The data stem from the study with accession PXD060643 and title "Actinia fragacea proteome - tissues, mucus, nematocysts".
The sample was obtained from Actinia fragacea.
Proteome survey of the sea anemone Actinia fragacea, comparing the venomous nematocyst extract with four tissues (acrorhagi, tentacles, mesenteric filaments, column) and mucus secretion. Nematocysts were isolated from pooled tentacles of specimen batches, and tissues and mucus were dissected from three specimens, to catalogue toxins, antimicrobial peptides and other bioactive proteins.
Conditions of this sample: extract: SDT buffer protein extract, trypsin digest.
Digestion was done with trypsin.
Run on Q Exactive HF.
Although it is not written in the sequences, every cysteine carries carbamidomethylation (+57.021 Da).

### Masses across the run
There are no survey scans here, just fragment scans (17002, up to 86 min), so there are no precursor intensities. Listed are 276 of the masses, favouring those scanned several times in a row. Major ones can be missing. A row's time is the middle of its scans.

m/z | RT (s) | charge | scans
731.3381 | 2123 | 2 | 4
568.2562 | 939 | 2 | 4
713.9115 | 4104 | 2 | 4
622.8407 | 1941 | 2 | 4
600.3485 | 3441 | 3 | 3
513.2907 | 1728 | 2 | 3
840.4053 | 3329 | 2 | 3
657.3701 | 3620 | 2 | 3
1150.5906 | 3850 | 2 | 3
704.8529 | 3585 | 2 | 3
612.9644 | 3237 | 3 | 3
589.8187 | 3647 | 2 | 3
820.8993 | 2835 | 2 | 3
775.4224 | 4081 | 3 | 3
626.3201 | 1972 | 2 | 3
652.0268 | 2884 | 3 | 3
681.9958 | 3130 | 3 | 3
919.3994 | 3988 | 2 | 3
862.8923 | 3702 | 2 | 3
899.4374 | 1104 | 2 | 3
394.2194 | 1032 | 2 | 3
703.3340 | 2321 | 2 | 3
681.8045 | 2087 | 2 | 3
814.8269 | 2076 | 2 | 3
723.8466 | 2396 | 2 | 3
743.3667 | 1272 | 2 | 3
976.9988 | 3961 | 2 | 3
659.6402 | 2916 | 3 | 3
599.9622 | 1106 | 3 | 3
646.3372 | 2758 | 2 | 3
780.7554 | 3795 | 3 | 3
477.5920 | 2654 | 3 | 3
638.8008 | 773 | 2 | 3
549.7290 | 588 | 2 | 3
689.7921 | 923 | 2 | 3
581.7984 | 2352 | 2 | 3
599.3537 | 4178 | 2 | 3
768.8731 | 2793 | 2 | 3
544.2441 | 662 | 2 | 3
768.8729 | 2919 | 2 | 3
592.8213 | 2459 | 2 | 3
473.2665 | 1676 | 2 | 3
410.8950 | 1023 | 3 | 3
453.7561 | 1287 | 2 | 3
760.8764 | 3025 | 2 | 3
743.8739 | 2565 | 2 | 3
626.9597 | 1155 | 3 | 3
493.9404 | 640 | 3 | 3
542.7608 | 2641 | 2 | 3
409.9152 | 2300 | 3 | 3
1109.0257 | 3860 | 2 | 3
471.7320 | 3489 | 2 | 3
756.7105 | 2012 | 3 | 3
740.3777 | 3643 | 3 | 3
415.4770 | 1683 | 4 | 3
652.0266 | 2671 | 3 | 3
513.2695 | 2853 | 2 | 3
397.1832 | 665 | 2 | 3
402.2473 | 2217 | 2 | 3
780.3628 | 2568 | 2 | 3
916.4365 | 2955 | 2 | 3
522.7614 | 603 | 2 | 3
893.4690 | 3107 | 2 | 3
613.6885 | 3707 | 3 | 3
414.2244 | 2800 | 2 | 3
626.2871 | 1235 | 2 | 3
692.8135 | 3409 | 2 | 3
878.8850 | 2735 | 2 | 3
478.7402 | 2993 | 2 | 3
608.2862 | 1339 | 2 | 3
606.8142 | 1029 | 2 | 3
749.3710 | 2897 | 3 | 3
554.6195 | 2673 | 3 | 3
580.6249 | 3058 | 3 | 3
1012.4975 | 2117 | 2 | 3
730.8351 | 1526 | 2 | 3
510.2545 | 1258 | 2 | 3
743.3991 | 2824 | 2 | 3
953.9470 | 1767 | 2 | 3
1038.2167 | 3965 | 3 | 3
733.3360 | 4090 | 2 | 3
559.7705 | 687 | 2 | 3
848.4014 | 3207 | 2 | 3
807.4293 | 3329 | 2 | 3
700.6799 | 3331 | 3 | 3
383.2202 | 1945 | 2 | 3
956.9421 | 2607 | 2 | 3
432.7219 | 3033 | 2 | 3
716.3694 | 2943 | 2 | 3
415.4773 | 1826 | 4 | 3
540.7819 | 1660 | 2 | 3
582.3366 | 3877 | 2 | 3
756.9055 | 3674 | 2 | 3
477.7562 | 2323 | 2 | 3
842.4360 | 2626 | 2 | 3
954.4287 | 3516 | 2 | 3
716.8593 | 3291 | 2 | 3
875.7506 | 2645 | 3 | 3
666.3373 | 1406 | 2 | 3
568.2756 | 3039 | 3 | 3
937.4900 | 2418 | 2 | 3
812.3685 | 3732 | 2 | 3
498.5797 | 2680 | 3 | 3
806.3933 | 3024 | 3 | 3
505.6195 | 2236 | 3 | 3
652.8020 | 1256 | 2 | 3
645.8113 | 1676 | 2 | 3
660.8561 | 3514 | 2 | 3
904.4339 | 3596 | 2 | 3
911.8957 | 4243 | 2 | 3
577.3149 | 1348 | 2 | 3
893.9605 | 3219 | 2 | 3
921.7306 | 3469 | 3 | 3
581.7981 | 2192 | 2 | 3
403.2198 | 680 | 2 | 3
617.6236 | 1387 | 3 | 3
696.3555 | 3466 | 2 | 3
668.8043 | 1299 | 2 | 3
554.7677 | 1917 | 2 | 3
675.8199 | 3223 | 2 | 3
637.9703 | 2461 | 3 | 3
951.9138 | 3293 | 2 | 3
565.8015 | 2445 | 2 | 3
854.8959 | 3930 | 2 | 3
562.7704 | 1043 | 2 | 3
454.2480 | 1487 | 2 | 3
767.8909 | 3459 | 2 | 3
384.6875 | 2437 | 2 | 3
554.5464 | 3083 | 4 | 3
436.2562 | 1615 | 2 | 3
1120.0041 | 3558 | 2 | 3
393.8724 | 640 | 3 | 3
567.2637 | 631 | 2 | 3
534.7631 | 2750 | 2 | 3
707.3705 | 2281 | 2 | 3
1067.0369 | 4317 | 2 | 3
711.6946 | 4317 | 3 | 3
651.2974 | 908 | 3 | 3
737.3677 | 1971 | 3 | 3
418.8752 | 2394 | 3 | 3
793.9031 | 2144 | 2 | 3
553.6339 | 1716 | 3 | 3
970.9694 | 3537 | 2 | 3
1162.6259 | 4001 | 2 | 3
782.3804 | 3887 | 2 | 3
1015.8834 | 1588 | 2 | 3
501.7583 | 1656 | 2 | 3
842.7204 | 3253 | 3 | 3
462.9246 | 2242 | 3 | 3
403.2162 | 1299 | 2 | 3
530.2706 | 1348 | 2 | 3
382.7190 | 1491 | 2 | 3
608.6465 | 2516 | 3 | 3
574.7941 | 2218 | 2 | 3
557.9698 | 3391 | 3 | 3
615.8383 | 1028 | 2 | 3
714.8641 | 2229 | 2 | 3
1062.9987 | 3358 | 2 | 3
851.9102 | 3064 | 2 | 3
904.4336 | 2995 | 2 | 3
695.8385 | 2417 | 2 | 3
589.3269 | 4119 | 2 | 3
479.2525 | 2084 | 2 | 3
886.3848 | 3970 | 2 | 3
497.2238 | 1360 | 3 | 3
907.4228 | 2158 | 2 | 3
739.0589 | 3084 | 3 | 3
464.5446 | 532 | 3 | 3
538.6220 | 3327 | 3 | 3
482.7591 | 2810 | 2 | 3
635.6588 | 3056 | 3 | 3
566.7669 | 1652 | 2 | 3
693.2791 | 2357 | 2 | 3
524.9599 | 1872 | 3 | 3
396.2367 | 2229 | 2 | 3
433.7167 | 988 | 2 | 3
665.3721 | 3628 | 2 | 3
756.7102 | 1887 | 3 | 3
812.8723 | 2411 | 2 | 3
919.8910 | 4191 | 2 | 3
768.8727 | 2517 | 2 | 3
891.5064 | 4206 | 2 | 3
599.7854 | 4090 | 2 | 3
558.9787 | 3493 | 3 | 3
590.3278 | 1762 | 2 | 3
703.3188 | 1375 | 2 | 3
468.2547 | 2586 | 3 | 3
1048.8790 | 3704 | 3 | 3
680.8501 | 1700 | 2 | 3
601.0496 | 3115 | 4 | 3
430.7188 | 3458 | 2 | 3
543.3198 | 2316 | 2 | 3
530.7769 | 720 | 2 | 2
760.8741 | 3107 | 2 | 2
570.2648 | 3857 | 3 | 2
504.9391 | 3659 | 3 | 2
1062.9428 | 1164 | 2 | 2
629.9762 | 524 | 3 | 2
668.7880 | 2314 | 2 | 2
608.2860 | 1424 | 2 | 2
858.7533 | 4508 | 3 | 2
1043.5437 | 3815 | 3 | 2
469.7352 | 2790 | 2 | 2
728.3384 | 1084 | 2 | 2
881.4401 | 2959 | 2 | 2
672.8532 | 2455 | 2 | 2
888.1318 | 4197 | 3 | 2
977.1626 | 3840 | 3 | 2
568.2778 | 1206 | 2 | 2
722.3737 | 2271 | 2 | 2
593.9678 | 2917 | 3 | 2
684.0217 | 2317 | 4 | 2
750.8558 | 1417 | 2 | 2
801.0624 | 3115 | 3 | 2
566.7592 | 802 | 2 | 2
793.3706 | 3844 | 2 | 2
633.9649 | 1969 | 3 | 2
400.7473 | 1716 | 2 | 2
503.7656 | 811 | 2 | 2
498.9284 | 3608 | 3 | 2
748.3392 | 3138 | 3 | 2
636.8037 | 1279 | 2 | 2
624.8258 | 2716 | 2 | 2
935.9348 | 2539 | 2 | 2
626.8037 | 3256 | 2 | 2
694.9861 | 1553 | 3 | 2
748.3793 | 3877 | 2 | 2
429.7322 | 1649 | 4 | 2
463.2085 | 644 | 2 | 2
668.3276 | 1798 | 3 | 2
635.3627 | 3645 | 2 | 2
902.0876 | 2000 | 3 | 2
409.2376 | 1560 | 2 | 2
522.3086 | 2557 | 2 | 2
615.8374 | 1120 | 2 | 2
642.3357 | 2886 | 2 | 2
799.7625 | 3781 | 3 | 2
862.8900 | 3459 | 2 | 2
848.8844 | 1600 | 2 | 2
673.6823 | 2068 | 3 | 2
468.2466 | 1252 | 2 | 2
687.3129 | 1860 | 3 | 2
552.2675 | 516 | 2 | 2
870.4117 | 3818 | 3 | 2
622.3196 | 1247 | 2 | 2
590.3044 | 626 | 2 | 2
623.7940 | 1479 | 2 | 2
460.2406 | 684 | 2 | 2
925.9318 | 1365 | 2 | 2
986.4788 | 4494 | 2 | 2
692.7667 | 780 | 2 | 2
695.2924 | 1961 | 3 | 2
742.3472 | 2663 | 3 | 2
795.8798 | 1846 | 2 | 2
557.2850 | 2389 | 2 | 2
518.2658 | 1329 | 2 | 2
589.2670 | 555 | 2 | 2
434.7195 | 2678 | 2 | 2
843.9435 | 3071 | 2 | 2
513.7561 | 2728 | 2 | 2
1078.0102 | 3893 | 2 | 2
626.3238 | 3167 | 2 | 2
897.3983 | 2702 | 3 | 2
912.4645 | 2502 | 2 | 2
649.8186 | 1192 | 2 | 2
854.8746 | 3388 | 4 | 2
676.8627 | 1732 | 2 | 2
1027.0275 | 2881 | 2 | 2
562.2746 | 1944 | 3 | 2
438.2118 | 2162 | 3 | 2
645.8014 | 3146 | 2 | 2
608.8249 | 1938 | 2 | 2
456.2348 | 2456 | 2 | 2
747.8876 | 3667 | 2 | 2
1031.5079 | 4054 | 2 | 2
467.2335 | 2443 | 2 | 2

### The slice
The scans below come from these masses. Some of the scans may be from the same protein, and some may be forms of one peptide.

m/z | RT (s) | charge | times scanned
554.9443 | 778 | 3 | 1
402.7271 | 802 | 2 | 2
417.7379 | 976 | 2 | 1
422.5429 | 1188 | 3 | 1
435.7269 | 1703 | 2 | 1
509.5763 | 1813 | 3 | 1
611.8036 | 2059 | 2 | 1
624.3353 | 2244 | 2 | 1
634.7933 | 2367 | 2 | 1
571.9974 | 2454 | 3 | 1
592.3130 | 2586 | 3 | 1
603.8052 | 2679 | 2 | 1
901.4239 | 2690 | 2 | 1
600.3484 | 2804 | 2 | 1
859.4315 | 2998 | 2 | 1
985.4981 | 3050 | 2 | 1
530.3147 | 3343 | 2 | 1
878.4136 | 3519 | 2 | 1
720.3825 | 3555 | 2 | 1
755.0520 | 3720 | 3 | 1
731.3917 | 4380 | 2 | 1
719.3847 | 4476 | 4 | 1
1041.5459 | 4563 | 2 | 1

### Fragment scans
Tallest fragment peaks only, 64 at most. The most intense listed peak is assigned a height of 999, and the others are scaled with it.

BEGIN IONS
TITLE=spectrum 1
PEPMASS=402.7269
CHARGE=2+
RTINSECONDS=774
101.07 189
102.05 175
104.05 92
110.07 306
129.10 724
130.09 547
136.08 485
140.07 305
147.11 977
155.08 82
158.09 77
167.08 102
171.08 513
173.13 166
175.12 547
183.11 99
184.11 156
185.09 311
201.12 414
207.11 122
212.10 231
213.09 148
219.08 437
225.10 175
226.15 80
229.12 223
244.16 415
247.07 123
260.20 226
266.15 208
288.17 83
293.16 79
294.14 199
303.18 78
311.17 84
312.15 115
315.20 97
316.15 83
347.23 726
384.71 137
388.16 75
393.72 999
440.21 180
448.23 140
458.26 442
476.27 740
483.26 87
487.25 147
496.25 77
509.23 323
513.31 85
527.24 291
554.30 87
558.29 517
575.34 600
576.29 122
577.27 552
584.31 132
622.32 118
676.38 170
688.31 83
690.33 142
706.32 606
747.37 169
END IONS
Identified fragments: y1 at 147.11 | y2 at 260.20 | y3 at 347.23 | y4 at 476.27 | y5 at 575.34 | y5++ at 288.17 | y6 at 676.38 | y1-H2O at 129.10 | y1-NH3 at 130.09 | y4-H2O at 458.26 | b2-H2O at 212.10 | b2-NH3 at 213.09 | b3-H2O at 311.17 | b3-NH3 at 312.15 | b4-H2O at 440.21 | b5-H2O at 527.24 | a1 at 101.07 | precursor-H2O++ at 393.72 | internal-VES at 316.15 | imm E at 102.05
Rank 1: QTVESLK
Probability correct: 0.98
Source protein: Uncharacterized protein LOC116306312 (LOC116306312, A0A6P8J3P4, Actinia tenebrosa)

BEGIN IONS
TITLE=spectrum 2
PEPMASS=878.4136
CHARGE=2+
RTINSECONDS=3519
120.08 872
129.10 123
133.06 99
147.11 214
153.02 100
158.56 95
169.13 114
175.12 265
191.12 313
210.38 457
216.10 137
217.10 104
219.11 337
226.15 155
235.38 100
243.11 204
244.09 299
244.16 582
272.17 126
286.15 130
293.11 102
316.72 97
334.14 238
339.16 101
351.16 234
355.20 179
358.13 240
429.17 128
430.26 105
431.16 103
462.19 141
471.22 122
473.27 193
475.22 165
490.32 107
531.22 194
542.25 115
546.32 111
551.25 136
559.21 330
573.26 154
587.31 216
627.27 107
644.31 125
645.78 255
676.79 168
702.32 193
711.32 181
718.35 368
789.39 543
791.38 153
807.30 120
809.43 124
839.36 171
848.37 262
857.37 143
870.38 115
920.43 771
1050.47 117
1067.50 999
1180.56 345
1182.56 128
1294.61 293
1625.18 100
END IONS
Identified fragments: y1 at 147.11 | y2 at 244.16 | y4 at 473.27 | y5 at 587.31 | y6 at 718.35 | y7 at 789.39 | y8 at 920.43 | y9 at 1067.50 | y10 at 1180.56 | y11 at 1294.61 | b2 at 219.11 | b3 at 334.14 | b4 at 462.19 | y1-H2O at 129.10 | y2-H2O at 226.15 | y3-NH3 at 355.20 | y9-NH3 at 1050.47 | b5-NH3 at 559.21 | a2 at 191.12 | internal-NT at 216.10 | internal-QN at 243.11 | internal-DQ at 244.09 | internal-DQN at 358.13 | internal-ADQN at 429.17 | internal-DQNL at 471.22 | imm F at 120.08
Rank 1: FADQNLFMAMNTQPK
Probability correct: 0.99
Source protein: Uncharacterized protein LOC116306312 (LOC116306312, A0A6P8J3P4, Actinia tenebrosa)

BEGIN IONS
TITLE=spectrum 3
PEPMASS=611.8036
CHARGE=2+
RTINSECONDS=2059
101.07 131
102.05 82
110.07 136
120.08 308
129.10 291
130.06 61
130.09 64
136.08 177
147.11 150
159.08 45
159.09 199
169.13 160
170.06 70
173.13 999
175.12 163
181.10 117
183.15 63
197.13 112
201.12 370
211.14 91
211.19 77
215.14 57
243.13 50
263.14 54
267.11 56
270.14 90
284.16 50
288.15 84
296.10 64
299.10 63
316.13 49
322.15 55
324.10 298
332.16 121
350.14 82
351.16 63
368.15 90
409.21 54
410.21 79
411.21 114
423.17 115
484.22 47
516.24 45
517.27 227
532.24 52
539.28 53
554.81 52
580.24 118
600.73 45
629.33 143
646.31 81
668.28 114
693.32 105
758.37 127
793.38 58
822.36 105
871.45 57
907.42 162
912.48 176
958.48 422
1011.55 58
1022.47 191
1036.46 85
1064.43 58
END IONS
Identified fragments: y1 at 175.12 | y2 at 322.15 | y4 at 580.24 | y5 at 693.32 | y6 at 822.36 | y8 at 1022.47 | b2 at 201.12 | b3 at 288.15 | y4-CH4SO at 516.24 | y5-CH4SO at 629.33 | y6-CH4SO at 758.37 | y7-CH4SO at 871.45 | y8-CH4SO at 958.48 | b3-H2O at 270.14 | a2 at 173.13 | imm E at 102.05
Rank 1: TVSLEIEEM(ox)R
Probability correct: 0.99
Source protein: Uncharacterized protein LOC116306312 (LOC116306312, A0A6P8J3P4, Actinia tenebrosa)

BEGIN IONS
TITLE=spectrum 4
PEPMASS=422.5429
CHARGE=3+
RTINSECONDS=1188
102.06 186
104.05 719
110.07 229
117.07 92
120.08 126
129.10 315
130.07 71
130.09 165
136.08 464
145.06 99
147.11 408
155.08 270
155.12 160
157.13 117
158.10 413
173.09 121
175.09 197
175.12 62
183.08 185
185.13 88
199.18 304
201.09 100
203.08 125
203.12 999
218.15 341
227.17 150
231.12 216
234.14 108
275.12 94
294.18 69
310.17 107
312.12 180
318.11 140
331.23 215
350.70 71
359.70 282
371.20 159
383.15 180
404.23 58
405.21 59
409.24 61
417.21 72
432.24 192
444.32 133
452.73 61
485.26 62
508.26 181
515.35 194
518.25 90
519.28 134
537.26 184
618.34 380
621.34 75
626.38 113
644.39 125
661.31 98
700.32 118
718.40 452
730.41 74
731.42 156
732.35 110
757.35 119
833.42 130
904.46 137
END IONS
Identified fragments: y1 at 147.11 | y2 at 234.14 | y3 at 371.20 | y4 at 508.26 | y5 at 621.34 | y6 at 718.40 | y6++ at 359.70 | y7 at 833.42 | y7++ at 417.21 | y8 at 904.46 | y8++ at 452.73 | y9++ at 518.25 | b2 at 231.12 | y1-H2O at 129.10 | y1-NH3 at 130.09 | y6-H2O++ at 350.70 | a2 at 203.12 | internal-MAD at 318.11 | internal-PLHH at 485.26 | imm M at 104.05 | imm H at 110.07
Rank 1: MVMADPLHHSK
Probability correct: 0.99
Source protein: Aminopeptidase W07G4.4 (LOC116302420, A0A6P8IMG4, Actinia tenebrosa)

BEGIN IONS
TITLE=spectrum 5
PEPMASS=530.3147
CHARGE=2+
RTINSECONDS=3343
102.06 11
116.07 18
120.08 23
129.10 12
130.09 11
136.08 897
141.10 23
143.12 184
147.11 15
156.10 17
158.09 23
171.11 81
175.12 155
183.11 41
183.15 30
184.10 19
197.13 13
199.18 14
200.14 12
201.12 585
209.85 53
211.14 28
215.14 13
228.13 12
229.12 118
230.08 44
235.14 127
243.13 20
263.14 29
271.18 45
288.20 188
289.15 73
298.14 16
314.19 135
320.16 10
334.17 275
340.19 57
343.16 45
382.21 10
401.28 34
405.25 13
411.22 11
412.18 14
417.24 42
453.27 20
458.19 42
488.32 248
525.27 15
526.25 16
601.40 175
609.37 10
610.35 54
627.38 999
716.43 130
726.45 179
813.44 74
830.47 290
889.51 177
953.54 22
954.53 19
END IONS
Identified fragments: y1 at 175.12 | y2 at 288.20 | y3 at 417.24 | y5 at 627.38 | y5++ at 314.19 | y6 at 726.45 | y7 at 889.51 | b2 at 171.11 | b3 at 334.17 | y1-NH3 at 158.09 | y2-NH3 at 271.18 | y5-H2O at 609.37 | y5-NH3 at 610.35 | a2 at 143.12 | internal-PL-CO at 183.15 | internal-VP at 197.13 | internal-PL at 211.14 | internal-LE-CO at 215.14 | internal-YV-CO at 235.14 | internal-LE at 243.13 | internal-YV at 263.14 | internal-PLE at 340.19 | internal-PLEI at 453.27 | imm E at 102.06 | imm Y at 136.08
Rank 1: GLYVPLEIR
Probability correct: 0.99
Source protein: Aminopeptidase W07G4.4 (LOC116302420, A0A6P8IMG4, Actinia tenebrosa)

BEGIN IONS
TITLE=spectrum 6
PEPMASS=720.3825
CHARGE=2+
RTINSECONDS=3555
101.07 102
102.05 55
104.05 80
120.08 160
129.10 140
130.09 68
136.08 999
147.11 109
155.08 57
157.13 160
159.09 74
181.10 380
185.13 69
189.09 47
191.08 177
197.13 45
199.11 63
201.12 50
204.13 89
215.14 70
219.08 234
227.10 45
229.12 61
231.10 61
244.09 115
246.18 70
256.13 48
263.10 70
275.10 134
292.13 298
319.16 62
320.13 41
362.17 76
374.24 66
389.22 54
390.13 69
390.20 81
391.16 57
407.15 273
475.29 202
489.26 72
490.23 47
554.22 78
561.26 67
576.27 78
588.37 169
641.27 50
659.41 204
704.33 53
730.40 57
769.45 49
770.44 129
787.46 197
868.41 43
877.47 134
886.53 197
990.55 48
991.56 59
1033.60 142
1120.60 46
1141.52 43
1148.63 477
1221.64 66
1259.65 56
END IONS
Identified fragments: y1 at 147.11 | y2 at 246.18 | y3 at 374.24 | y4 at 475.29 | y5 at 588.37 | y6 at 659.41 | y7 at 787.46 | y8 at 886.53 | y9 at 1033.60 | y10 at 1148.63 | b2 at 292.13 | b3 at 407.15 | b4 at 554.22 | y1-H2O at 129.10 | y1-NH3 at 130.09 | y7-H2O at 769.45 | y7-NH3 at 770.44 | y11-NH3 at 1259.65 | b2-NH3 at 275.10 | b3-NH3 at 390.13 | internal-AL-CO at 157.13 | internal-AL at 185.13 | internal-LT-H2O at 197.13 | internal-LT at 215.14 | internal-QD at 244.09 | internal-DF at 263.10 | internal-DFV at 362.17 | internal-QDF at 391.16 | internal-QDFV at 490.23 | imm Q at 101.07 | imm F at 120.08 | imm Y at 136.08
Rank 1: YQDFVQALTQVK
Probability correct: 0.99
Source protein: Calmodulin-A-like (LOC116300015, A0A6P8I7T9, Actinia tenebrosa)

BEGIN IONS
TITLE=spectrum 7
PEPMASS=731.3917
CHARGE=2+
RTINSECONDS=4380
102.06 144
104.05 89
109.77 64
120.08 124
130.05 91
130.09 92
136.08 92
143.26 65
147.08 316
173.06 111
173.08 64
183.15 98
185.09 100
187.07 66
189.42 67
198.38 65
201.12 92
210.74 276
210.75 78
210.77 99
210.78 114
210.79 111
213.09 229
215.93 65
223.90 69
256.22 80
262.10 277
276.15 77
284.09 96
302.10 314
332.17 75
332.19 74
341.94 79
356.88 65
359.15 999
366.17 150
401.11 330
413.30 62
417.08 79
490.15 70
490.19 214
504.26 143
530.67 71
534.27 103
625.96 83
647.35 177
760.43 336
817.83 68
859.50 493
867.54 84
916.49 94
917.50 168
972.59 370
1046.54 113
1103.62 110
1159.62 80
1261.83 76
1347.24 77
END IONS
Identified fragments: y1 at 147.08 | y2 at 262.10 | y3 at 359.15 | y4 at 490.19 | b3 at 366.17 | b5 at 534.27 | b6 at 647.35 | b7 at 760.43 | b8 at 859.50 | b9 at 972.59 | b10 at 1103.62 | y1-NH3 at 130.05 | a2 at 201.12 | internal-PD-CO at 185.09 | internal-PD at 213.09 | imm M at 104.05
Rank 1: DLHPAILVIMPDQ
Probability correct: 0.99
Source protein: Uncharacterized protein LOC116306312 (LOC116306312, A0A6P8J3P4, Actinia tenebrosa)

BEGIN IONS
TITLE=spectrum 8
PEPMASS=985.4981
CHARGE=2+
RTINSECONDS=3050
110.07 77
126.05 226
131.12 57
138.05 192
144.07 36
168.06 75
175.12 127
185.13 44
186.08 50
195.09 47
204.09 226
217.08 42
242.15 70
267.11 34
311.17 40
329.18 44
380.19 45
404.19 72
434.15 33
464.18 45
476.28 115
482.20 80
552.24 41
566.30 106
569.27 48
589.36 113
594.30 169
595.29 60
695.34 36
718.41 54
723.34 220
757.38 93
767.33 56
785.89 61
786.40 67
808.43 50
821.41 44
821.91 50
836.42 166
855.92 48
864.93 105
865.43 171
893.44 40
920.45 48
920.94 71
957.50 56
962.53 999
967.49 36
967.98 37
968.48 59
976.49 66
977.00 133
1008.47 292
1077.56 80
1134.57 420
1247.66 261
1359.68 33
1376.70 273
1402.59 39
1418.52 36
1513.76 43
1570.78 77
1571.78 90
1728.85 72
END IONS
Identified fragments: none
Rank 1: unassigned

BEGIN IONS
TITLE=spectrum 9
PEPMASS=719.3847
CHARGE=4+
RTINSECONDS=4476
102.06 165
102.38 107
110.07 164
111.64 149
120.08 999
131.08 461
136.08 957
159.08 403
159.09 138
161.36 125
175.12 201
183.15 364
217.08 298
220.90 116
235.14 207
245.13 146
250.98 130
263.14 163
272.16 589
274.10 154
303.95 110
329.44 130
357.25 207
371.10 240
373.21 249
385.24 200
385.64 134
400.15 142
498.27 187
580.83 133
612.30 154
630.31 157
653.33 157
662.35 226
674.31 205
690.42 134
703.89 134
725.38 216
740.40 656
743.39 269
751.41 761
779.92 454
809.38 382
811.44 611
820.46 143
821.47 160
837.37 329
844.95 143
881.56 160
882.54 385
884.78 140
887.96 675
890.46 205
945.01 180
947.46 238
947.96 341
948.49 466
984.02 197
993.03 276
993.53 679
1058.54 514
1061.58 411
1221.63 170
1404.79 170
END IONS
Identified fragments: y1 at 175.12 | y7 at 740.40 | y8 at 811.44 | y9 at 948.49 | y10 at 1061.58 | y11++ at 580.83 | y14++ at 751.41 | y15++ at 779.92 | y17++ at 887.96 | y19++ at 993.03 | y19+++ at 662.35 | b2 at 159.08 | b7 at 630.31 | b8 at 743.39 | b9 at 890.46 | y5-NH3++ at 263.14 | y19-H2O++ at 984.02 | b5-H2O at 400.15 | b7-H2O at 612.30 | b8-H2O at 725.38 | a2 at 131.08 | internal-SE at 217.08 | internal-FP at 245.13 | internal-SEG at 274.10 | imm E at 102.06 | imm H at 110.07 | imm F at 120.08
Rank 1: SAGSDVLLFPLSEGPPFVIHAPTGPVNR
Probability correct: 0.99
Source protein: Aminopeptidase W07G4.4 (LOC116302420, A0A6P8IMG4, Actinia tenebrosa)

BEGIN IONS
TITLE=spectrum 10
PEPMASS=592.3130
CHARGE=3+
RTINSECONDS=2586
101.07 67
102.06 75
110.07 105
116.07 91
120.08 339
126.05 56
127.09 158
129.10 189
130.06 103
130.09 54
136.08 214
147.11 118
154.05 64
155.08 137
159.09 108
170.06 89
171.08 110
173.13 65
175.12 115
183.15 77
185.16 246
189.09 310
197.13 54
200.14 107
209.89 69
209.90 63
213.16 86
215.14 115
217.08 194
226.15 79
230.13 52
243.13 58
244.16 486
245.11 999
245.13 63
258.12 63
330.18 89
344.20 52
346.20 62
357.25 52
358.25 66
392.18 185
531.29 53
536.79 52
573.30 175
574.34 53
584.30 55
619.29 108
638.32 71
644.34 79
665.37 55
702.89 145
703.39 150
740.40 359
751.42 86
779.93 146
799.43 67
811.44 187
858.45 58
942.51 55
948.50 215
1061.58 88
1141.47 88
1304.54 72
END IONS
Relative to scan 9, this peptide measures about 1099.59 Da lighter. Shared peaks include scan 9's y1, y7, y8, y9, y10, y14++ and y15++.
Identified fragments: y1 at 175.12 | y7 at 740.40 | y8 at 811.44 | y9 at 948.50 | y10 at 1061.58 | y10++ at 531.29 | y13++ at 702.89 | y14++ at 751.42 | y15++ at 779.93 | b2 at 217.08 | a2 at 189.09 | internal-PFV at 344.20 | internal-PFVIHA at 665.37 | imm E at 102.06 | imm H at 110.07 | imm F at 120.08 | y13++ iso1 at 703.39
Rank 1: SEGPPFVIHAPTGPVNR
Probability correct: 0.99
Source protein: Aminopeptidase W07G4.4 (LOC116302420, A0A6P8IMG4, Actinia tenebrosa)

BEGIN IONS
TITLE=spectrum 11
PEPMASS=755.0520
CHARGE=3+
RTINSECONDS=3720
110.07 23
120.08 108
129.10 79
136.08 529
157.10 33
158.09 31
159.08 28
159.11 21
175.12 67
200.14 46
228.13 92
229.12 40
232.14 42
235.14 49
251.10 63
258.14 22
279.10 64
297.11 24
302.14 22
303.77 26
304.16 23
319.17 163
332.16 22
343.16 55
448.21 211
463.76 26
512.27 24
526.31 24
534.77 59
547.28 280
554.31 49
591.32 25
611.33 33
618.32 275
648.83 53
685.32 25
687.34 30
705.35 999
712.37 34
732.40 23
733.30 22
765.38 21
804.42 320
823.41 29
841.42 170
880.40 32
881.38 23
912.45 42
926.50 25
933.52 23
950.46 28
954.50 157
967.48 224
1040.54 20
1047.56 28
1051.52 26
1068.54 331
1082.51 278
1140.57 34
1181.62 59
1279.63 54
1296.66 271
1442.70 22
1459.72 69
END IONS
Identified fragments: y1 at 175.12 | y2 at 232.14 | y3 at 319.17 | y4 at 448.21 | y5 at 547.28 | y6 at 618.32 | y7 at 705.35 | y8 at 804.42 | y9 at 967.48 | y10 at 1082.51 | b2 at 157.10 | b3 at 304.16 | b5 at 554.31 | b6 at 611.33 | b7 at 712.37 | b8 at 841.42 | b9 at 954.50 | b10 at 1068.54 | b10++ at 534.77 | b11 at 1181.62 | b11++ at 591.32 | b12 at 1296.66 | b12++ at 648.83 | b13 at 1459.72 | b15++ at 823.41 | y1-NH3 at 158.09 | y3-NH3 at 302.14 | y7-H2O at 687.34 | y9-NH3 at 950.46 | b10-NH3 at 1051.52 | b12-NH3 at 1279.63 | b13-NH3 at 1442.70 | a2 at 129.10 | a5 at 526.31 | a9 at 926.50 | a10 at 1040.54 | internal-GT at 159.08 | internal-LN-CO at 200.14 | internal-LN at 228.13 | internal-ID at 229.12 | internal-DY-CO at 251.10 | internal-VSA at 258.14 | internal-DY at 279.10 | internal-NID at 343.16 | imm H at 110.07 | imm F at 120.08 | imm Y at 136.08
Rank 1: GVFLHGTELNIDYVSAVESGR
Probability correct: 0.99
Source protein: Aminopeptidase W07G4.4 (LOC116302420, A0A6P8IMG4, Actinia tenebrosa)

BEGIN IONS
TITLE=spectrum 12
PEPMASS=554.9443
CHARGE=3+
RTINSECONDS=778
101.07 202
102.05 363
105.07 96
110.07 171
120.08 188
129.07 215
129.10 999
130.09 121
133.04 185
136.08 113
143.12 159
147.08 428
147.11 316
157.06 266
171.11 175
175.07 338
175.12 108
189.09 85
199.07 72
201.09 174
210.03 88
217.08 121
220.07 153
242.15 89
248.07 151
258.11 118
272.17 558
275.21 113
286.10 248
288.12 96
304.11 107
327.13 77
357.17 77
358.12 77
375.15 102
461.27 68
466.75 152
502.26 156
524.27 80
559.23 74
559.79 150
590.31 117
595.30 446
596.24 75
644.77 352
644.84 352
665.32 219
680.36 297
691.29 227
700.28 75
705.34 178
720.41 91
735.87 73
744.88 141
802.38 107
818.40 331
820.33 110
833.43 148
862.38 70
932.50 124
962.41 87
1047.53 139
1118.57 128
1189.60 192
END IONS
Identified fragments: y1 at 147.11 | y2 at 275.21 | y4 at 461.27 | y5 at 590.31 | y6 at 705.34 | y7 at 833.43 | y8 at 932.50 | y8++ at 466.75 | y9 at 1047.53 | y9++ at 524.27 | y10 at 1118.57 | y10++ at 559.79 | y11 at 1189.60 | y11++ at 595.30 | y12++ at 644.84 | y13++ at 680.36 | y14++ at 744.88 | b2 at 175.07 | b3 at 304.11 | b4 at 375.15 | y1-H2O at 129.10 | y1-NH3 at 130.09 | y14-H2O++ at 735.87 | b2-H2O at 157.06 | b3-H2O at 286.10 | a2 at 147.08 | internal-AV-CO at 143.12 | internal-AV at 171.11 | internal-SE-CO at 189.09 | internal-SE-H2O at 199.07 | internal-EA at 201.09 | internal-SE at 217.08 | internal-AVA at 242.15 | internal-AAD at 258.11 | internal-SEA at 288.12 | internal-VAAD at 357.17 | imm E at 102.05
Rank 1: SSEAVAADVKDEGEKK
Probability correct: 0.99
Source protein: Claspin-like (LOC116292010, A0A6P8HR02, Actinia tenebrosa)

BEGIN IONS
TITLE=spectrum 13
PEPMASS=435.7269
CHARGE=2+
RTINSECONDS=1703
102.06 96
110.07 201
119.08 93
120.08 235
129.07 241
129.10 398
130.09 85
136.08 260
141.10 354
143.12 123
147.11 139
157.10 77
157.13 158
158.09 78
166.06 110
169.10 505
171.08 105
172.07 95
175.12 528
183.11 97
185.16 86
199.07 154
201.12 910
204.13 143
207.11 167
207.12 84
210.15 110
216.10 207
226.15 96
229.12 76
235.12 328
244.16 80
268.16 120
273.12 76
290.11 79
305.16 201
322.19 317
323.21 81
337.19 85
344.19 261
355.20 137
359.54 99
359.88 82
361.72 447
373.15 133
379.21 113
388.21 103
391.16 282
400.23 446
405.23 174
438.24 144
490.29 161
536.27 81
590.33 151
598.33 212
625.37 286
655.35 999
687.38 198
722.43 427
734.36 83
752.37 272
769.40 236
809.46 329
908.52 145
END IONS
Identified fragments: y1 at 175.12 | y2 at 322.19 | y4 at 598.33 | y5 at 655.35 | y6 at 769.40 | b2 at 216.10 | b3 at 273.12 | y1-NH3 at 158.09 | y2-NH3 at 305.16 | y6-NH3 at 752.37 | b2-NH3 at 199.07 | imm F at 120.08 | imm Y at 136.08
Rank 1: TNGYIFR
Probability correct: 0.95
Source protein: Uncharacterized protein LOC116306312 (LOC116306312, A0A6P8J3P4, Actinia tenebrosa)

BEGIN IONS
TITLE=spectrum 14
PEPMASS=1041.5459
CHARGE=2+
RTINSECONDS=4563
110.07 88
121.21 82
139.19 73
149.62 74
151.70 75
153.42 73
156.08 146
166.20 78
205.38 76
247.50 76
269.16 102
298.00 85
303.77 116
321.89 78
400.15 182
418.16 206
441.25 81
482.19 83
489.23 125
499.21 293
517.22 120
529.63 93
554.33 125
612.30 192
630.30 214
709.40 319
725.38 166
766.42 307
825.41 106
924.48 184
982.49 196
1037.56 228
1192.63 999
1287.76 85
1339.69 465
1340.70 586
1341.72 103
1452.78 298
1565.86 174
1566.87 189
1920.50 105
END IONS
Identified fragments: y1 at 156.08 | y2 at 269.16 | y6 at 709.40 | y7 at 766.42 | y9 at 982.49 | y11 at 1192.63 | y12 at 1339.69 | y13 at 1452.78 | y14 at 1565.86 | b5 at 418.16 | b6 at 517.22 | b7 at 630.30 | b5-H2O at 400.15 | b6-H2O at 499.21 | b7-H2O at 612.30 | b8-H2O at 725.38 | a6 at 489.23 | internal-PPFV at 441.25 | internal-PPFVI at 554.33 | imm H at 110.07 | y12 iso1 at 1340.70 | y14 iso1 at 1566.87
Rank 1: SAGSDVLLFPLSEGPPFVIH
Probability correct: 0.99
Source protein: Aminopeptidase W07G4.4 (LOC116302420, A0A6P8IMG4, Actinia tenebrosa)

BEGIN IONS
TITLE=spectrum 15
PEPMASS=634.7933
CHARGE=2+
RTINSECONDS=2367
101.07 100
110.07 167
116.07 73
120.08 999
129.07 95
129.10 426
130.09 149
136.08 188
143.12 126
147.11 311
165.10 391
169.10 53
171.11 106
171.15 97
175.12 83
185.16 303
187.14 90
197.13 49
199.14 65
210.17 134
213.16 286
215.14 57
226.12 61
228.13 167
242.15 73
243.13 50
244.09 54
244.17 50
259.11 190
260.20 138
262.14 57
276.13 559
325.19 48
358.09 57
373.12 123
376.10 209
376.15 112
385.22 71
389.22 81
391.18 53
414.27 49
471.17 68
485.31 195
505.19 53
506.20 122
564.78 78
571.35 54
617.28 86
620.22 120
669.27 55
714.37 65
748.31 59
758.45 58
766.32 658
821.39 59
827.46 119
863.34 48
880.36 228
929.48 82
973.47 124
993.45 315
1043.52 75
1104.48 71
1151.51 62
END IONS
Identified fragments: y1 at 147.11 | y2 at 262.14 | y3 at 391.18 | y4 at 506.20 | y5 at 669.27 | y6 at 766.32 | y7 at 880.36 | y8 at 993.45 | b2 at 276.13 | b3 at 389.22 | y1-H2O at 129.10 | y1-NH3 at 130.09 | y6-H2O at 748.31 | y7-NH3 at 863.34 | b2-NH3 at 259.11 | internal-LN at 228.13 | internal-QL at 242.15 | internal-LNP at 325.19 | internal-PYD at 376.15 | internal-PYDE at 505.19 | internal-PYDED at 620.22 | imm Q at 101.07 | imm F at 120.08 | imm Y at 136.08
Rank 1: FQLNPYDEDK
Probability correct: 0.99
Source protein: Uncharacterized protein LOC116306312 (LOC116306312, A0A6P8J3P4, Actinia tenebrosa)

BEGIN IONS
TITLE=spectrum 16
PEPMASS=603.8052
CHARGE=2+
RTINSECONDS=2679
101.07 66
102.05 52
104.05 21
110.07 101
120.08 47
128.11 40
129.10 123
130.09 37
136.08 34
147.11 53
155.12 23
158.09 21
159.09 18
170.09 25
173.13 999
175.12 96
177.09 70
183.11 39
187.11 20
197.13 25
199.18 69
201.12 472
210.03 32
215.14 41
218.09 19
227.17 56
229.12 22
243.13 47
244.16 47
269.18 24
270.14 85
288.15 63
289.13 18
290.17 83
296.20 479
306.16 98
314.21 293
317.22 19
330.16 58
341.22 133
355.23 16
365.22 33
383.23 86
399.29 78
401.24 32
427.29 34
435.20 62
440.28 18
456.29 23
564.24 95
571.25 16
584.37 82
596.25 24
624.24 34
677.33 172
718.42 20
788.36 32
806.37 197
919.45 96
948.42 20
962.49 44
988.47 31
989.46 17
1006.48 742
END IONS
Relative to scan 3, the neutral mass is about 16.00 Da lighter. The peaks in common include scan 3's b2, b3 and y1. Shifted by that mass: scan 3's y2 to 306.16, y4 to 564.24, y5 to 677.33, y6 to 806.37, y8 to 1006.48.
Identified fragments: y1 at 175.12 | y2 at 306.16 | y3 at 435.20 | y4 at 564.24 | y5 at 677.33 | y6 at 806.37 | y7 at 919.45 | y8 at 1006.48 | b2 at 201.12 | b3 at 288.15 | b4 at 401.24 | y1-NH3 at 158.09 | y2-NH3 at 289.13 | y5-H2O++ at 330.16 | y6-H2O at 788.36 | y8-H2O at 988.47 | y8-NH3 at 989.46 | b2-H2O at 183.11 | b3-H2O at 270.14 | b4-H2O at 383.23 | a2 at 173.13 | internal-VS at 187.11 | internal-LE-CO at 215.14 | internal-LE at 243.13 | imm E at 102.05 | imm M at 104.05
Rank 1: TVSLEIEEMR
Probability correct: 0.99
Source protein: Uncharacterized protein LOC116306312 (LOC116306312, A0A6P8J3P4, Actinia tenebrosa)

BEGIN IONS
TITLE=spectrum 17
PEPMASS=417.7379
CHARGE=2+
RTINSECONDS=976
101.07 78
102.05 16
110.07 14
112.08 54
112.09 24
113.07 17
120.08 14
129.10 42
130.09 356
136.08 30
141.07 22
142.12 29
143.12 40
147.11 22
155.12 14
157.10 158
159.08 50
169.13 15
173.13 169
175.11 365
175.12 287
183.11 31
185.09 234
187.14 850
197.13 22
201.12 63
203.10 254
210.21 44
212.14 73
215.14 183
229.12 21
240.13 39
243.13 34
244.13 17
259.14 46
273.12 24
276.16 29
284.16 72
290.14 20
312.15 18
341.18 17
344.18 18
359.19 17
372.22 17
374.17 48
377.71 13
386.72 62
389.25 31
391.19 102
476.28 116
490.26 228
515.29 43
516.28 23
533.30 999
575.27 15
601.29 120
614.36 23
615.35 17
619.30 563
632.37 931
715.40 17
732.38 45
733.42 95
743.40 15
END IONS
Identified fragments: y1 at 175.12 | y2 at 276.16 | y3 at 389.25 | y4 at 476.28 | y5 at 533.30 | y6 at 632.37 | y7 at 733.42 | b2 at 203.10 | b4 at 359.19 | y2-NH3 at 259.14 | y3-NH3 at 372.22 | y5-H2O at 515.29 | y5-NH3 at 516.28 | y6-H2O at 614.36 | y6-NH3 at 615.35 | y7-H2O at 715.40 | b2-H2O at 185.09 | b3-H2O at 284.16 | b4-H2O at 341.18 | a2 at 175.11 | internal-VG-CO at 129.10 | internal-VG at 157.10 | internal-TV-CO at 173.13 | internal-TV-H2O at 183.11 | internal-LT-CO at 187.14 | internal-LT-H2O at 197.13 | internal-TV at 201.12 | internal-LT at 215.14 | internal-VGS at 244.13 | imm R-NH3 at 112.09
Rank 1: TTVGSLTR
Probability correct: 0.99
Source protein: Uncharacterized protein LOC116306312 (LOC116306312, A0A6P8J3P4, Actinia tenebrosa)

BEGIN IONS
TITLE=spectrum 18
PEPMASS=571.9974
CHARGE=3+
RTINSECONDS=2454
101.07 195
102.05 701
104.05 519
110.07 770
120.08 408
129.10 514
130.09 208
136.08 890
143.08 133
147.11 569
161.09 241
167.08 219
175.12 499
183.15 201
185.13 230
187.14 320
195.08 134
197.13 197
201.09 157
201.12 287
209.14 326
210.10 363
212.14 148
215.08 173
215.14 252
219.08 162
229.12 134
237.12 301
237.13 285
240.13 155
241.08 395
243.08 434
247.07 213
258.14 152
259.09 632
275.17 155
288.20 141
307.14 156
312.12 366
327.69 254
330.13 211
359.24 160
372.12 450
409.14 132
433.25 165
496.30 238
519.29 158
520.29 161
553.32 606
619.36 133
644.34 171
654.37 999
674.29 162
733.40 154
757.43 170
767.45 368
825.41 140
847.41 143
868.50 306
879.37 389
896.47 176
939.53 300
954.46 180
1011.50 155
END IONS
Identified fragments: y1 at 175.12 | y2 at 288.20 | y3 at 359.24 | y4 at 496.30 | y5 at 553.32 | y6 at 654.37 | y6++ at 327.69 | y7 at 767.45 | y8 at 868.50 | y9 at 939.53 | b2-NH3 at 195.08 | b6-H2O at 644.34 | b7-H2O at 757.43 | imm H at 110.07
Rank 1: NPHVITIATLTGHAIR
Probability correct: 0.99
Source protein: Aminopeptidase W07G4.4 (LOC116302420, A0A6P8IMG4, Actinia tenebrosa)

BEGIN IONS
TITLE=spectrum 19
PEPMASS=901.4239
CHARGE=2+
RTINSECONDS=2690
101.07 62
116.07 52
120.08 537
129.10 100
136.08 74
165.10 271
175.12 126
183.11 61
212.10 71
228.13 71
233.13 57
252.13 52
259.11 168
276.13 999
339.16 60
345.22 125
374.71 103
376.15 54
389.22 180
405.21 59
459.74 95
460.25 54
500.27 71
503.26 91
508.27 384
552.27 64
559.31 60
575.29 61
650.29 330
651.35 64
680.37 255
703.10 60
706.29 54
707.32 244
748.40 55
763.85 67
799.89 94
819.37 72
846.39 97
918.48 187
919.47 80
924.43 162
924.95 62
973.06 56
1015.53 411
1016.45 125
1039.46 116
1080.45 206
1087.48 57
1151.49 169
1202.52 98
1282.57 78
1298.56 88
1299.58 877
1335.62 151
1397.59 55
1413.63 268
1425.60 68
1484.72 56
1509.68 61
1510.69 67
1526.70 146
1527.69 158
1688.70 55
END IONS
Relative to scan 15, this peptide measures about 533.26 Da heavier. Shared peaks include that scan's b2 and b3. Moved by the same mass: scan 15's y1 to 680.37 (y5 here), y3 to 924.43 (y7 here), y4 to 1039.46 (y8 here), y5 to 1202.52 (y9 here), y6 to 1299.58 (y10 here).
Identified fragments: y1 at 175.12 | y3 at 405.21 | y4 at 552.27 | y5 at 680.37 | y7 at 924.43 | y8 at 1039.46 | y9 at 1202.52 | y10 at 1299.58 | y10++ at 650.29 | y11 at 1413.63 | y11++ at 707.32 | y12 at 1526.70 | y12++ at 763.85 | b2 at 276.13 | b3 at 389.22 | b4 at 503.26 | y10-NH3 at 1282.57 | y12-NH3 at 1509.68 | y13-NH3++ at 819.37 | b2-NH3 at 259.11 | internal-NP at 212.10 | internal-LN at 228.13 | internal-PYD at 376.15 | imm Q at 101.07 | imm F at 120.08 | imm Y at 136.08 | y12-NH3 iso1 at 1510.69 | y12 iso1 at 1527.69
Rank 1: FQLNPYDEDKFTER
Probability correct: 0.99
Source protein: Uncharacterized protein LOC116306312 (LOC116306312, A0A6P8J3P4, Actinia tenebrosa)

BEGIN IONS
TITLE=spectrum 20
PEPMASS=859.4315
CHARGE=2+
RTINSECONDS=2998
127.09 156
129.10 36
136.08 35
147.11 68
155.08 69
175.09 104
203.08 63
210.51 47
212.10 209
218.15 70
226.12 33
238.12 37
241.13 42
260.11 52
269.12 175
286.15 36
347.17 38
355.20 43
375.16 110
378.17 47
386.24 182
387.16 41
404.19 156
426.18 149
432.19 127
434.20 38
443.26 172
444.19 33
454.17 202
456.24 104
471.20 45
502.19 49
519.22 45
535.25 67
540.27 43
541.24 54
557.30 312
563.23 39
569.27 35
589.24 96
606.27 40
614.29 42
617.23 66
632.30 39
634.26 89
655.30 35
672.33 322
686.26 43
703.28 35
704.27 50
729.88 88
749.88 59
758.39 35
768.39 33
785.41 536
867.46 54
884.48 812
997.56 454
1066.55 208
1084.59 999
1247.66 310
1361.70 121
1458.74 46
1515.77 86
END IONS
Identified fragments: y1 at 147.11 | y2 at 218.15 | y4 at 386.24 | y5 at 443.26 | y6 at 557.30 | y7 at 672.33 | y8 at 785.41 | y9 at 884.48 | y10 at 997.56 | y11 at 1084.59 | y12 at 1247.66 | y13 at 1361.70 | y14 at 1458.74 | y14++ at 729.88 | y15 at 1515.77 | y15++ at 758.39 | b2 at 203.08 | b3 at 260.11 | b5 at 471.20 | b6 at 634.26 | y1-H2O at 129.10 | y6-NH3 at 540.27 | y7-NH3 at 655.30 | y8-NH3 at 768.39 | y9-NH3 at 867.46 | y15-NH3++ at 749.88 | b5-NH3 at 454.17 | b6-NH3 at 617.23 | b7-H2O at 703.28 | b7-NH3 at 704.27 | a2 at 175.09 | a6 at 606.27 | internal-GP-CO at 127.09 | internal-GP at 155.08 | internal-PN at 212.10 | internal-GPA at 226.12 | internal-GPN at 269.12 | internal-PNY at 375.16 | internal-GPNY at 432.19 | imm Y at 136.08
Rank 1: AMGPNYSIVLDNGPAAK
Probability correct: 0.99
Source protein: Aminopeptidase W07G4.4 (LOC116302420, A0A6P8IMG4, Actinia tenebrosa)

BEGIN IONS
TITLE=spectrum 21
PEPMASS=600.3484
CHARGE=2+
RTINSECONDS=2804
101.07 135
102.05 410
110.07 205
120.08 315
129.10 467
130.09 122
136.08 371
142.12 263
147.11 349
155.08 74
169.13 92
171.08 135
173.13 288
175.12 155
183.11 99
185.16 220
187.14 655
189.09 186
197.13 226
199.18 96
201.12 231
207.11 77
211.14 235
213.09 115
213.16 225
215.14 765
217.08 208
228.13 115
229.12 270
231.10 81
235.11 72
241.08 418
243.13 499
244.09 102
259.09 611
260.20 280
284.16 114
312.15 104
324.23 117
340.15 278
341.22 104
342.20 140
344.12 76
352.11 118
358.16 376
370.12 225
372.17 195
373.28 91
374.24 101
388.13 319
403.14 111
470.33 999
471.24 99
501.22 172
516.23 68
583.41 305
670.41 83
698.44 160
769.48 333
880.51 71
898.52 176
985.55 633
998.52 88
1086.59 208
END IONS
Identified fragments: y1 at 147.11 | y2 at 260.20 | y3 at 373.28 | y4 at 470.33 | y5 at 583.41 | y6 at 698.44 | y7 at 769.48 | y8 at 898.52 | y9 at 985.55 | y10 at 1086.59 | b2 at 215.14 | y1-H2O at 129.10 | y1-NH3 at 130.09 | y8-H2O at 880.51 | b2-H2O at 197.13 | b3-H2O at 284.16 | a2 at 187.14 | internal-LPL at 324.23 | internal-SEAD at 403.14 | imm E at 102.05
Rank 1: ITSEADLPLIK
Probability correct: 0.99
Source protein: Uncharacterized protein LOC116293891 (LOC116293891, A0A6P8HQ75, Actinia tenebrosa)

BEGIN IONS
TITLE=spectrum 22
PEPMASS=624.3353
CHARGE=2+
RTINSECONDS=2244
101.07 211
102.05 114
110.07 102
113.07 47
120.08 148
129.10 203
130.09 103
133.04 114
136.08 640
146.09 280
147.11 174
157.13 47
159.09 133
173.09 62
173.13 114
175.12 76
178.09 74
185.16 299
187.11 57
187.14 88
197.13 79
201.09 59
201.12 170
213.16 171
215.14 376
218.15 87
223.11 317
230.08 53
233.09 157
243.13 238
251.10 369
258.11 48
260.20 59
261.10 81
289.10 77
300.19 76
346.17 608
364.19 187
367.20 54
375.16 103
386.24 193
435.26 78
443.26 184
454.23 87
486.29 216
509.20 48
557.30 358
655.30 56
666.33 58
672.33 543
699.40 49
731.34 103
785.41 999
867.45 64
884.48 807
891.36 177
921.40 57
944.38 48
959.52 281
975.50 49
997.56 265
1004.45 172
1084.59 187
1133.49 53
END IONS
Against scan 20, the neutral mass is about 470.19 Da lighter. Recurring here: that scan's y4, y5, y6, y7, y8, y9, y10 and y11.
Identified fragments: y1 at 147.11 | y2 at 218.15 | y4 at 386.24 | y5 at 443.26 | y6 at 557.30 | y7 at 672.33 | y8 at 785.41 | y9 at 884.48 | y10 at 997.56 | y11 at 1084.59 | b2 at 251.10 | b3 at 364.19 | y1-H2O at 129.10 | y1-NH3 at 130.09 | y2-NH3 at 201.12 | y7-NH3 at 655.30 | y9-NH3 at 867.45 | b2-H2O at 233.09 | b3-H2O at 346.17 | a2 at 223.11 | internal-IV-CO at 185.16 | internal-IV at 213.16 | internal-DN at 230.08 | internal-SIV at 300.19 | imm Y at 136.08
Rank 1: YSIVLDNGPAAK
Probability correct: 0.99
Source protein: Aminopeptidase W07G4.4 (LOC116302420, A0A6P8IMG4, Actinia tenebrosa)

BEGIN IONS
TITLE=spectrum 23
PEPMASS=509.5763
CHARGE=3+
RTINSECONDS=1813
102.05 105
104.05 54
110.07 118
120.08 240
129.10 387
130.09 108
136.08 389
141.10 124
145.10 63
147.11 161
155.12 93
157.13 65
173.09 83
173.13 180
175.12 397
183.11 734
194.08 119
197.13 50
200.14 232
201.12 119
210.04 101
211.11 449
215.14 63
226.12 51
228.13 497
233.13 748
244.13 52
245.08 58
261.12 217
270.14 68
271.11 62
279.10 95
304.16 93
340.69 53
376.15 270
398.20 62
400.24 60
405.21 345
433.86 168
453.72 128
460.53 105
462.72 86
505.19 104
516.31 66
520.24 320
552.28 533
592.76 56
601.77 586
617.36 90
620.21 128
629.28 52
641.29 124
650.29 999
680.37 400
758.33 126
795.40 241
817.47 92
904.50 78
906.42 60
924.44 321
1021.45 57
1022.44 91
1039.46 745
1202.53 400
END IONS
Compared with scan 19, the neutral mass is about 275.13 Da lighter. The peaks in common include scan 19's y1, y3, y4, y5, y7, y8, y9 and y10++. Shifted by that mass: that scan's b4 to 228.13 (b2 here).
Identified fragments: y1 at 175.12 | y2 at 304.16 | y3 at 405.21 | y4 at 552.28 | y5 at 680.37 | y5++ at 340.69 | y6 at 795.40 | y6++ at 398.20 | y7 at 924.44 | y7++ at 462.72 | y8 at 1039.46 | y8++ at 520.24 | y9 at 1202.53 | y9++ at 601.77 | y10++ at 650.29 | y10+++ at 433.86 | b2 at 228.13 | y7-H2O at 906.42 | y7-H2O++ at 453.72 | y8-H2O at 1021.45 | y8-NH3 at 1022.44 | y9-H2O++ at 592.76 | y10-H2O++ at 641.29 | b2-NH3 at 211.11 | a2 at 200.14 | internal-PY-CO at 233.13 | internal-DK at 244.13 | internal-DE at 245.08 | internal-PY at 261.12 | internal-YD at 279.10 | internal-PYD at 376.15 | internal-PYDE at 505.19 | internal-PYDED at 620.21 | imm E at 102.05 | imm F at 120.08 | imm Y at 136.08
Rank 1: LNPYDEDKFTER
Probability correct: 0.99
Source protein: Uncharacterized protein LOC116306312 (LOC116306312, A0A6P8J3P4, Actinia tenebrosa)

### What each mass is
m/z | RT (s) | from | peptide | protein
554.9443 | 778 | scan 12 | SSEAVAADVKDEGEKK | Claspin-like (A0A6P8HR02)
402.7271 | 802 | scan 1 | QTVESLK | Uncharacterized protein LOC116306312 (A0A6P8J3P4)
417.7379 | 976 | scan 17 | TTVGSLTR | Uncharacterized protein LOC116306312 (A0A6P8J3P4)
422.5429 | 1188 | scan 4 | MVMADPLHHSK | Aminopeptidase W07G4.4 (A0A6P8IMG4)
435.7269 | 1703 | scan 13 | TNGYIFR | Uncharacterized protein LOC116306312 (A0A6P8J3P4)
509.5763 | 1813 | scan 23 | LNPYDEDKFTER | Uncharacterized protein LOC116306312 (A0A6P8J3P4)
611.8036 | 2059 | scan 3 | TVSLEIEEM(ox)R | Uncharacterized protein LOC116306312 (A0A6P8J3P4)
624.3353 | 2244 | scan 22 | YSIVLDNGPAAK | Aminopeptidase W07G4.4 (A0A6P8IMG4)
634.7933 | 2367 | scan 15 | FQLNPYDEDK | Uncharacterized protein LOC116306312 (A0A6P8J3P4)
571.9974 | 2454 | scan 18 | NPHVITIATLTGHAIR | Aminopeptidase W07G4.4 (A0A6P8IMG4)
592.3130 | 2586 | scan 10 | SEGPPFVIHAPTGPVNR | Aminopeptidase W07G4.4 (A0A6P8IMG4)
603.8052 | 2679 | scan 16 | TVSLEIEEMR | Uncharacterized protein LOC116306312 (A0A6P8J3P4)
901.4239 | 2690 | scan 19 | FQLNPYDEDKFTER | Uncharacterized protein LOC116306312 (A0A6P8J3P4)
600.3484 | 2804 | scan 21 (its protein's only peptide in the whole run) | ITSEADLPLIK | Uncharacterized protein LOC116293891 (A0A6P8HQ75) (rests on one peptide)
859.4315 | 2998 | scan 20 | AMGPNYSIVLDNGPAAK | Aminopeptidase W07G4.4 (A0A6P8IMG4)
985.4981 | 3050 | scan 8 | unassigned | -
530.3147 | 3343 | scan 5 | GLYVPLEIR | Aminopeptidase W07G4.4 (A0A6P8IMG4)
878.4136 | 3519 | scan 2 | FADQNLFMAMNTQPK | Uncharacterized protein LOC116306312 (A0A6P8J3P4)
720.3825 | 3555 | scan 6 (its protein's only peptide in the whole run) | YQDFVQALTQVK | Calmodulin-A-like (A0A6P8I7T9) (rests on one peptide)
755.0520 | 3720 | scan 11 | GVFLHGTELNIDYVSAVESGR | Aminopeptidase W07G4.4 (A0A6P8IMG4)
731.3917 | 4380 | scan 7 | DLHPAILVIMPDQ | Uncharacterized protein LOC116306312 (A0A6P8J3P4)
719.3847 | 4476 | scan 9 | SAGSDVLLFPLSEGPPFVIHAPTGPVNR | Aminopeptidase W07G4.4 (A0A6P8IMG4)
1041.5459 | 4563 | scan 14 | SAGSDVLLFPLSEGPPFVIH | Aminopeptidase W07G4.4 (A0A6P8IMG4)

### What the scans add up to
- Scans 1, 2, 3, 7, 13, 15, 16, 17, 19 and 23: 9 peptides of Uncharacterized protein LOC116306312 (LOC116306312, A0A6P8J3P4, Actinia tenebrosa). These scans cover residues 45-59, 170-179, 322-335, 408-422, 593-599 and 693-705 of its 705 residues.
- Scans 4, 5, 9, 10, 11, 14, 18, 20 and 22: 9 peptides of Aminopeptidase W07G4.4 (LOC116302420, A0A6P8IMG4, Actinia tenebrosa). These scans cover residues 55-82, 133-141, 155-175, 350-360 and 368-400 of its 514 residues.